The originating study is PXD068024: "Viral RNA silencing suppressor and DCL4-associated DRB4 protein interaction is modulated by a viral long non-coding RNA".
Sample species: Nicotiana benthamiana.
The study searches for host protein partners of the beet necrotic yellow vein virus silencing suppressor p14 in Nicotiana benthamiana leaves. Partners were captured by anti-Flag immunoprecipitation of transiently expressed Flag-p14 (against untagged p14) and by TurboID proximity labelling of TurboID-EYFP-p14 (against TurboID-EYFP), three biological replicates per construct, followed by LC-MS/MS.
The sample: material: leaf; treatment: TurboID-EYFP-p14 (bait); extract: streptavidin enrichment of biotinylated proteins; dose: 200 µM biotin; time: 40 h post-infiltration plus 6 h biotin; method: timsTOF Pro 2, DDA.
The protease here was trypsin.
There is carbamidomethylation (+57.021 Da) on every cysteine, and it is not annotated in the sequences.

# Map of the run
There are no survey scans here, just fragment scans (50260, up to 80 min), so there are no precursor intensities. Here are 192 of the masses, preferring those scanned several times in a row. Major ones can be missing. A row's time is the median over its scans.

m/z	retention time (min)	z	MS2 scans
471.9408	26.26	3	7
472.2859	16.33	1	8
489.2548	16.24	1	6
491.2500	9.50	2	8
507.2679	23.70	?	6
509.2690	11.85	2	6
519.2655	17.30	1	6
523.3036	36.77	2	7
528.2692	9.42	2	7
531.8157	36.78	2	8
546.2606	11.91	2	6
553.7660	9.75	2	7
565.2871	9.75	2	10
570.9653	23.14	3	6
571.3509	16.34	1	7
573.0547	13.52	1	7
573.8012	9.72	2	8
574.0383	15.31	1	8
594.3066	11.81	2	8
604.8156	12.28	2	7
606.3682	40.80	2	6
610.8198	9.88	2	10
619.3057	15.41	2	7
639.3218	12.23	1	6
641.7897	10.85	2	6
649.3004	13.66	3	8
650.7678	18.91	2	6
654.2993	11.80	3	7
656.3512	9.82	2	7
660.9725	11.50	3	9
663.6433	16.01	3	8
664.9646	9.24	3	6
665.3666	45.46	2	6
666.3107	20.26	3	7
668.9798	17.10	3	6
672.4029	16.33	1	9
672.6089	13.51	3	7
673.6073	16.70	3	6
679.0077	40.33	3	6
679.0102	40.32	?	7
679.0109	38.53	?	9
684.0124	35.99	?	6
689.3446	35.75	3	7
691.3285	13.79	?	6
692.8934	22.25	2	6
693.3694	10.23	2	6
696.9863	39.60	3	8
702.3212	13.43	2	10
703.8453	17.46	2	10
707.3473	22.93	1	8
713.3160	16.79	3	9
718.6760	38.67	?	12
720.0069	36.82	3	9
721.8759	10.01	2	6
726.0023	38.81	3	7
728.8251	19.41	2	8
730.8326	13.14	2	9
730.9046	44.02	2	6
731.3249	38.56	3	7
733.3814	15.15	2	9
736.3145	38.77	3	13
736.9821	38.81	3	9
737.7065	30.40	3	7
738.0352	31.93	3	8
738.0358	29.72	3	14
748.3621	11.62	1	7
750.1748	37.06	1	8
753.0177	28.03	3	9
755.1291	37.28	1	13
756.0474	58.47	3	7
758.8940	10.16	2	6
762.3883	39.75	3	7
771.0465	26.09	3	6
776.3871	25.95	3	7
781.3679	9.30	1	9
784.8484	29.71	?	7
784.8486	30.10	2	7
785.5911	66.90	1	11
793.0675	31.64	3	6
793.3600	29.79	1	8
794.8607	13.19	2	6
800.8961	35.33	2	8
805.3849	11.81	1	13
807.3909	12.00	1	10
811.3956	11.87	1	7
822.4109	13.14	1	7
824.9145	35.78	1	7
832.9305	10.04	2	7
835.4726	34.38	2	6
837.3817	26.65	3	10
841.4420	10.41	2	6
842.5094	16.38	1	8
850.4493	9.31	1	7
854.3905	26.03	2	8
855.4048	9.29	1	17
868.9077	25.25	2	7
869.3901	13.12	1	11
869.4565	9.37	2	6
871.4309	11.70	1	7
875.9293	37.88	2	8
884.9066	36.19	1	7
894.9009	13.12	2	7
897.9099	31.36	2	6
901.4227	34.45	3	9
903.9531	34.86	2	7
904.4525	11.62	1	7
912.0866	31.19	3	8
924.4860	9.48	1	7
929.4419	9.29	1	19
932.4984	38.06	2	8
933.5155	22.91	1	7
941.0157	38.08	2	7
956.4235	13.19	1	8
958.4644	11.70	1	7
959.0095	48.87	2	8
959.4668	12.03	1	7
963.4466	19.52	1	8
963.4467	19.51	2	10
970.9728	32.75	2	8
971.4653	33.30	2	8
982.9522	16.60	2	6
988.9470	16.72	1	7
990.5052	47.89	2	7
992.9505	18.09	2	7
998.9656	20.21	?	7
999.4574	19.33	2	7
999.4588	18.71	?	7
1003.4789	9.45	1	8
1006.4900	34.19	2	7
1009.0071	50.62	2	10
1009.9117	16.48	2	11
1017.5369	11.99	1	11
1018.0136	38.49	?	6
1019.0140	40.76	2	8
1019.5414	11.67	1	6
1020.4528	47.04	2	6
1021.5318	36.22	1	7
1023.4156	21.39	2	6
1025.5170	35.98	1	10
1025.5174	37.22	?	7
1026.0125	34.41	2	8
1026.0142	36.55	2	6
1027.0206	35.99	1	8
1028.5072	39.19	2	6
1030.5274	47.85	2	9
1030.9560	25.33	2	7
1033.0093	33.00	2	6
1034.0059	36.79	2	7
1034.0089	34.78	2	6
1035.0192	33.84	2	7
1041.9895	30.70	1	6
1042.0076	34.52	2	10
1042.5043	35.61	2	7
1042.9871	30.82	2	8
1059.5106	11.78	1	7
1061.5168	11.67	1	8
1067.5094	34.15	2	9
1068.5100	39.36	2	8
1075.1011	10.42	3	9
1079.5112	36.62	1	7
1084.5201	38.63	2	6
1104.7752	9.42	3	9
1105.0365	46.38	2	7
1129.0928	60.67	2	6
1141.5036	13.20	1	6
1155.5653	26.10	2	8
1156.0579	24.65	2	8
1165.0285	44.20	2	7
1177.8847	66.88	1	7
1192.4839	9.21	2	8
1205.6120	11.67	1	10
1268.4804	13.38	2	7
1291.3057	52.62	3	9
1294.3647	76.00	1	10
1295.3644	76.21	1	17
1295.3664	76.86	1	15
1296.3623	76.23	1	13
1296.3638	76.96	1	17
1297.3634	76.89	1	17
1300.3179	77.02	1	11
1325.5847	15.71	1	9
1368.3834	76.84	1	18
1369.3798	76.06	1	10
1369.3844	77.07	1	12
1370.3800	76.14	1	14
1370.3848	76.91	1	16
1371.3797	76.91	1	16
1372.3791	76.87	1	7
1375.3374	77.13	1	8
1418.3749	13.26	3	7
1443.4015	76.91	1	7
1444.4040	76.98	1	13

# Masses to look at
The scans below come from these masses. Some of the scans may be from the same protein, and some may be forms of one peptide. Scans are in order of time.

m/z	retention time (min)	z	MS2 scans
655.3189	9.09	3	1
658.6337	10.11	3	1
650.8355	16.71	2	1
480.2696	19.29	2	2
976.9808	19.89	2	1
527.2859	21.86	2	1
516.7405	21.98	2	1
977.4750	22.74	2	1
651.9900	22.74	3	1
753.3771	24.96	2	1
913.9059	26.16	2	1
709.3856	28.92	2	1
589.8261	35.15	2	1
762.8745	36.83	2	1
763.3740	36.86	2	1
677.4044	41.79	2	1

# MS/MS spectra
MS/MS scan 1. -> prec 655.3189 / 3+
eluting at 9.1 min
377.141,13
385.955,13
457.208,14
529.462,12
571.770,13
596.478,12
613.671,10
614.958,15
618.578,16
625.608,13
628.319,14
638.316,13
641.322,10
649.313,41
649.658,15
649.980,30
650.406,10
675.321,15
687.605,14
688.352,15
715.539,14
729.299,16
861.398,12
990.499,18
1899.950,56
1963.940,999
Peak annotations:
861.398,y15++
571.770,b10-H2O++
649.313,parent-H2O+++
1963.940,parent
What it could be:
* EIVKM[+15.9949]DQDGKTDGIQDR - 60%
* none of these - 40%

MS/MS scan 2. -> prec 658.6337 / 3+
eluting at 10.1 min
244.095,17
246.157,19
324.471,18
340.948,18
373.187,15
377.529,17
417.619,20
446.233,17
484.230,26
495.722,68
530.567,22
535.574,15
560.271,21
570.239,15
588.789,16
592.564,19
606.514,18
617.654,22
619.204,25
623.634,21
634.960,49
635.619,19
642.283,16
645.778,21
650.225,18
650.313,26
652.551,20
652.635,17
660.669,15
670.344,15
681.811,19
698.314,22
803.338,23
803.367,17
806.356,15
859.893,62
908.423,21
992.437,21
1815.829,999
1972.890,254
Peak annotations:
806.356,y8
495.722,y10++
803.338,y16++
859.893,y17++
1815.829,y18
908.423,y18++
634.960,y19+++
484.230,b10-NH3++
652.635,parent-H2O+++
244.095,int. DAG
570.239,int. PLDED
What it could be:
* ASPLDEDAGKPSADADTDAK - 90%

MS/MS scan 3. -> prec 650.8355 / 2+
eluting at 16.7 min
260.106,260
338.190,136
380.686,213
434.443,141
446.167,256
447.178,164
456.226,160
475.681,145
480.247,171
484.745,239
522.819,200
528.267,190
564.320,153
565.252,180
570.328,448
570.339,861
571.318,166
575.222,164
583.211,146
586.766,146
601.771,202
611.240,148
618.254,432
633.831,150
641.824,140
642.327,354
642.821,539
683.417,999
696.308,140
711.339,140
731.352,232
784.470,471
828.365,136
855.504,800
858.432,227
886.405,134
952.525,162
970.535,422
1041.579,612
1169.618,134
Peak annotations:
570.339,y5
683.417,y6
784.470,y7
855.504,y8
970.535,y9
1041.579,y10
1169.618,y11
260.106,b2
446.167,b4
618.254,b6
731.352,b7
952.525,y9-H2O
641.824,parent-H2O++
642.327,parent-NH3++
What it could be:
* MQADATLPVAQR - 99%

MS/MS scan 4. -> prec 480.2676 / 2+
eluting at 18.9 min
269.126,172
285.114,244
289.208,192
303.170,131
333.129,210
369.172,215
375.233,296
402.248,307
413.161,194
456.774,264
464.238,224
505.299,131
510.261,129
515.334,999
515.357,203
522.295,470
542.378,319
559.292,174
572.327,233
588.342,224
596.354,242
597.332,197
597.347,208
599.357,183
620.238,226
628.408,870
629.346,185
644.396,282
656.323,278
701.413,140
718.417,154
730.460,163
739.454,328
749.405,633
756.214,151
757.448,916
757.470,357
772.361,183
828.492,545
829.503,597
Peak annotations:
402.248,y3
515.334,y4
628.408,y5
757.448,y6
828.492,y7
739.454,y6-H2O
What it could be:
* MAEILVQR - 99%

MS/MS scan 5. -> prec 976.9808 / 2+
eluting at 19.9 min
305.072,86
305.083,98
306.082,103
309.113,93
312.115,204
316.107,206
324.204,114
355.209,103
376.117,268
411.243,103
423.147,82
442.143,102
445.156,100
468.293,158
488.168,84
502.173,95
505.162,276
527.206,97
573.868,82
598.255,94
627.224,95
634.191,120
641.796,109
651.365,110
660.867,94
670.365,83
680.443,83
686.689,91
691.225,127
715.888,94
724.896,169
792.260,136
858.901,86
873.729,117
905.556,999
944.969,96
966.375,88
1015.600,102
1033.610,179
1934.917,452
Peak annotations:
355.209,y3
468.293,y4
680.443,y6
905.556,y8
1033.610,y9
724.896,y13++
305.083,b2
376.117,b3
505.162,b4
691.225,b6
792.260,b7
651.365,y12-H2O++
715.888,y13-H2O++
627.224,b6-CH4SO
944.969,parent-CH4SO++
445.156,int. DAEE
What it could be:
* [+42.0106]-M[+15.9949]DAEEGTQQPQLVLAHK - 90%

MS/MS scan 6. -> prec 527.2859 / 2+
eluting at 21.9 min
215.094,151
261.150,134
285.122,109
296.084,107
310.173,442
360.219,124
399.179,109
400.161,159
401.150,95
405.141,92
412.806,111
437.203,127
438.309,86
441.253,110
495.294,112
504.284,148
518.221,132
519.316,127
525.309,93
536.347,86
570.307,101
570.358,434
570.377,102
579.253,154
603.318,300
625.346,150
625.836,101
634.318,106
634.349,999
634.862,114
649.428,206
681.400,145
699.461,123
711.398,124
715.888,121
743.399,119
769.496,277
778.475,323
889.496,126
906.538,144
Peak annotations:
310.173,y2
536.347,y4
649.428,y5
778.475,y6
906.538,y7
405.141,b3
518.221,b4
519.316,y4-NH3
889.496,y7-NH3
What it could be:
* M[+15.9949]QELILYK - 99%

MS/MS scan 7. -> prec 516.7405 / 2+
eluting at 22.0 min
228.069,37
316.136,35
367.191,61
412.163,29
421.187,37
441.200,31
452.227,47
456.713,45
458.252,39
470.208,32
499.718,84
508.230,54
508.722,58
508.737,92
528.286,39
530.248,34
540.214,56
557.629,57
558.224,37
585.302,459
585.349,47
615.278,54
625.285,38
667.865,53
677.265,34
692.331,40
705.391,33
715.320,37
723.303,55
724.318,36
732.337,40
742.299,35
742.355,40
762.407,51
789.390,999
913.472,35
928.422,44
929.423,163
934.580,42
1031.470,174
Peak annotations:
528.286,y4
585.302,y5
789.390,y7
723.303,b7
558.224,b6-H2O
508.230,parent-NH3++
What it could be:
* NEGFGAFYK - 95%

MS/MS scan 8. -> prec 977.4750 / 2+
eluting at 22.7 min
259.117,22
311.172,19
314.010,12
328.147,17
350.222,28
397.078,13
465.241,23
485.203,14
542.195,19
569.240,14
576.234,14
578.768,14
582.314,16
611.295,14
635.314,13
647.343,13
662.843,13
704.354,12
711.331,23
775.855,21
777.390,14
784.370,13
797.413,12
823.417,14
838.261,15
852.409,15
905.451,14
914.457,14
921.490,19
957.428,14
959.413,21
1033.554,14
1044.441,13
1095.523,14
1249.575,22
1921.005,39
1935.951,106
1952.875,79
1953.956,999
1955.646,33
Peak annotations:
647.343,y6
852.409,y15++
350.222,b3
921.490,b8
What it could be:
* HLVDQLSQEEQDALNSK - 90%

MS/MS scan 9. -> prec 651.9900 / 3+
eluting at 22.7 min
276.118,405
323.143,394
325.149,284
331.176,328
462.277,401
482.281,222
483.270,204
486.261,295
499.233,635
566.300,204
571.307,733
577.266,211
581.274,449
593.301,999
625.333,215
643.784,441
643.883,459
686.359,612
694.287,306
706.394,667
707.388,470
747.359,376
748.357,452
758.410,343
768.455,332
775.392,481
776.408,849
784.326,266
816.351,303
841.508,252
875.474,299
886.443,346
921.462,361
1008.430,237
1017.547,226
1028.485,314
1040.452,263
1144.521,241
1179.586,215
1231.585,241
Peak annotations:
775.392,y7
581.274,y10++
593.301,b5
706.394,b6
921.462,b8
1179.586,b10
747.359,b13++
886.443,y8-H2O
1144.521,y10-NH3
776.408,b7-NH3
What it could be:
* HLVDQLSQEEQDALNSK - 90%

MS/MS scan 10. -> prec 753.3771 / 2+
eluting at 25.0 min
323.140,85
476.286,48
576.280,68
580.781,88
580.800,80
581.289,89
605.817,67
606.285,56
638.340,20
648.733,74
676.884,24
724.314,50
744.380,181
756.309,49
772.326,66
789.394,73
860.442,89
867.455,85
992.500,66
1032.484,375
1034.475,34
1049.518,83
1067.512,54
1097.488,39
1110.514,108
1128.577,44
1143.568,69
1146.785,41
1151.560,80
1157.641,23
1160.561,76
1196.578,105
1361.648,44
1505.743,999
Peak annotations:
789.394,y7
1032.484,y9
1160.561,y10
580.781,y10++
1049.518,b10
1196.578,b11
1143.568,y10-NH3
744.380,parent-H2O++
1505.743,parent
What it could be:
* TMLKNEGFGAFYK - 90%

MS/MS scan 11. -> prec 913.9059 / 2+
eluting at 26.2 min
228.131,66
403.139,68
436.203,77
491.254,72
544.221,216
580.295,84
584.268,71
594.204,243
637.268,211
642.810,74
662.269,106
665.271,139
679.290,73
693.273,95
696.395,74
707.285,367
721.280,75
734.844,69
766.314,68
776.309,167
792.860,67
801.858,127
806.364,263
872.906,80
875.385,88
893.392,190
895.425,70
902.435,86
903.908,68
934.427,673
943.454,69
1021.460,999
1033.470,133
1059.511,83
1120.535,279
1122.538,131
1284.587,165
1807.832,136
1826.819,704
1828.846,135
Peak annotations:
637.268,y5
934.427,y8
1021.460,y9
1120.535,y10
544.221,b5
707.285,b6
806.364,b7
893.392,b8
875.385,b8-H2O
679.290,a6
1826.819,parent
What it could be:
* LGDEEYVSPSLSDMER - 90%

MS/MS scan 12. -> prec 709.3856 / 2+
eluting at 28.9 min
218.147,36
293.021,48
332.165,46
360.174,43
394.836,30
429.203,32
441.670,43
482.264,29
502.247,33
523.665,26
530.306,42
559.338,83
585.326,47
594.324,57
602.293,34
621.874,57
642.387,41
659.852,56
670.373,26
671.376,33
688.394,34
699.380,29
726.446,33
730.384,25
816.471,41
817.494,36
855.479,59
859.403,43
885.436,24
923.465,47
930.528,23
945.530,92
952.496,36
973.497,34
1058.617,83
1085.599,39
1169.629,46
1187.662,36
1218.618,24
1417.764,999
Peak annotations:
218.147,y2
559.338,y5
688.394,y6
816.471,y7
945.530,y8
1058.617,y9
1187.662,y10
594.324,y10++
659.852,y11++
602.293,b5
730.384,b6
1085.599,b9
670.373,y6-H2O
671.376,y6-NH3
1169.629,y10-H2O
585.326,y10-H2O++
332.165,a3
1417.764,parent
What it could be:
* VMELEKEILDAK - 99%

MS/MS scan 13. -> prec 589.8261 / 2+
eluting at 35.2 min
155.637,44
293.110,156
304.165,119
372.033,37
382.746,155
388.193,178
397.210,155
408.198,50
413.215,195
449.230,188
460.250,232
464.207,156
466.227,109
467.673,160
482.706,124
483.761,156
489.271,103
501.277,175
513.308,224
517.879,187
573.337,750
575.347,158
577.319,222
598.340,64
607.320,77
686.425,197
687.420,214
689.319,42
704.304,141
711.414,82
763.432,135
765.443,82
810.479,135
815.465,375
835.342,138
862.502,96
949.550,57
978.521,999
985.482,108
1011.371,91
Peak annotations:
304.165,y2
460.250,y4
573.337,y5
686.425,y6
815.465,y7
978.521,y8
What it could be:
* SLYEILGVER - 99%

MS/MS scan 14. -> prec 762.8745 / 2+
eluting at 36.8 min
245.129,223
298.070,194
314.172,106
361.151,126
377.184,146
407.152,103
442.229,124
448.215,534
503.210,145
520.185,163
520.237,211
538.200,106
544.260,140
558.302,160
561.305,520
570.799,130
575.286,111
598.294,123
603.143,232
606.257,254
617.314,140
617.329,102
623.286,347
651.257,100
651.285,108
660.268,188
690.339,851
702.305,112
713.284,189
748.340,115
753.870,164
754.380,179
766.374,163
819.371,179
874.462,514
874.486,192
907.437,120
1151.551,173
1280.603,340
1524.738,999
Peak annotations:
377.184,y3
448.215,y4
561.305,y5
690.339,y6
874.462,y8
1151.551,y10
1280.603,y11
245.129,b2
651.285,b5
623.286,a5
753.870,parent-H2O++
1524.738,parent
314.172,int. LAE
520.237,int. ENYL
538.200,int. MENY
What it could be:
* LMENYLAEIASDR - 99%

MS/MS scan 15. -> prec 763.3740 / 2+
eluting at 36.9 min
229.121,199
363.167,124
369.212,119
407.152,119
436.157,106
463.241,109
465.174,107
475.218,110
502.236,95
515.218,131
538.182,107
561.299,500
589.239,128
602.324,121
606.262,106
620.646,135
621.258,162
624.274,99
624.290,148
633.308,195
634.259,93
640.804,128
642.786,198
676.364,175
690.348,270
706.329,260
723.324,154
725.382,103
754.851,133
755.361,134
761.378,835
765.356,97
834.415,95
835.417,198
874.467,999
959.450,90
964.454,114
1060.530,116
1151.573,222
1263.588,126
Peak annotations:
561.299,y5
690.348,y6
761.378,y7
874.467,y8
1151.573,y10
640.804,y11++
706.329,y12++
835.417,b7
964.454,b8
1263.588,y11-NH3
634.259,b5-NH3
What it could be:
* LMENYLAEIASDR as its M+1 isotope - 99%

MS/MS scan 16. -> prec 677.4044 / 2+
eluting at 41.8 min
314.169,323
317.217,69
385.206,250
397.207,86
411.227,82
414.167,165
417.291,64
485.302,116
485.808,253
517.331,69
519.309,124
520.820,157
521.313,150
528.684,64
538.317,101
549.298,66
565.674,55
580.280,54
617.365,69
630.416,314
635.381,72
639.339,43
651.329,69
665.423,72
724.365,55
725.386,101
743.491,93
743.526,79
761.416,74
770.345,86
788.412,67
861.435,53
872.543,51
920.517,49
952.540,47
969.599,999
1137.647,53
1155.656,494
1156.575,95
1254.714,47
Peak annotations:
317.217,y3
517.331,y5
630.416,y6
743.491,y7
872.543,y8
969.599,y9
485.302,y9++
520.820,y10++
1155.656,y11
1254.714,y12
314.169,b3
385.206,b4
1137.647,y11-H2O
920.517,b9-H2O
What it could be:
* VVDAPEILTVIGK - 99%

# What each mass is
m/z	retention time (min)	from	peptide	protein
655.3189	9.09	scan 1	EIVKM[+15.9949]DQDGKTDGIQDR (uncertain)	Actin cytoskeleton-regulatory complex protein PAN1-like isoform X1 (A0A1U7VDD8), if the peptide is right
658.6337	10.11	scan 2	ASPLDEDAGKPSADADTDAK	Actin cytoskeleton-regulatory complex protein PAN1-like isoform X1 (A0A1U7VDD8)
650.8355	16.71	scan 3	MQADATLPVAQR	a variant or close relative of Mitochondrial dicarboxylate/tricarboxylate transporter DTC-like (A0A1U7Y3P2)
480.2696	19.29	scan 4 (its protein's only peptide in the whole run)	MAEILVQR	Protein VAC14 homolog (A0A1U7V9Q1) (rests on one peptide)
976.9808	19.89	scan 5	[+42.0106]-M[+15.9949]DAEEGTQQPQLVLAHK	26S proteasome regulatory subunit RPN7 (A0A1U7WT12)
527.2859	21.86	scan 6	M[+15.9949]QELILYK	Actin cytoskeleton-regulatory complex protein PAN1-like isoform X1 (A0A1U7VDD8)
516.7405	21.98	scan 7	NEGFGAFYK	Mitochondrial dicarboxylate/tricarboxylate transporter DTC-like (A0A1U7Y3P2)
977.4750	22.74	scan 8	HLVDQLSQEEQDALNSK	a variant or close relative of Actin cytoskeleton-regulatory complex protein PAN1-like isoform X1 (A0A1U7VDD8)
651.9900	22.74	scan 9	HLVDQLSQEEQDALNSK	a variant or close relative of Actin cytoskeleton-regulatory complex protein PAN1-like isoform X1 (A0A1U7VDD8)
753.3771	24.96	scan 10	TMLKNEGFGAFYK	Mitochondrial dicarboxylate/tricarboxylate transporter DTC-like (A0A1U7Y3P2)
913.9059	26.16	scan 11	LGDEEYVSPSLSDMER	BTB/POZ domain-containing protein At5g67385 (A0A1U7X7E5)
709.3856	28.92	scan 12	VMELEKEILDAK	Actin cytoskeleton-regulatory complex protein PAN1-like isoform X1 (A0A1U7VDD8)
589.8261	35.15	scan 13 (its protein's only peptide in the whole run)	SLYEILGVER	Chaperone protein dnaJ 6-like (A0A1U7VYD5) (rests on one peptide)
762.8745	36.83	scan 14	LMENYLAEIASDR	BTB/POZ domain-containing protein At5g67385 (A0A1U7X7E5)
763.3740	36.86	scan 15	LMENYLAEIASDR as its M+1 isotope	BTB/POZ domain-containing protein At5g67385 (A0A1U7X7E5)
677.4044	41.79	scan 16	VVDAPEILTVIGK	26S proteasome regulatory subunit RPN7 (A0A1U7WT12)

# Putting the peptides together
- Scans 2, 6, 8, 9 and 12: 4 peptides of Actin cytoskeleton-regulatory complex protein PAN1-like isoform X1 (LOC104214921, A0A1U7VDD8, Nicotiana sylvestris) or of its close relatives. Scan 1 may belong here too.
- Scans 3, 7 and 10: 3 peptides of Mitochondrial dicarboxylate/tricarboxylate transporter DTC-like (LOC104243121, A0A1U7Y3P2, Nicotiana sylvestris) or of its close relatives.
- Scans 5 and 16: 2 peptides of 26S proteasome regulatory subunit RPN7 (LOC104230588, A0A1U7WT12, Nicotiana sylvestris). These scans cover residues 1-17 and 237-249 of its 386 residues.
- Scans 11, 14 and 15: 2 peptides of BTB/POZ domain-containing protein At5g67385 (LOC104231149, A0A1U7X7E5, Nicotiana sylvestris). These scans cover residues 376-391 and 395-407 of its 620 residues.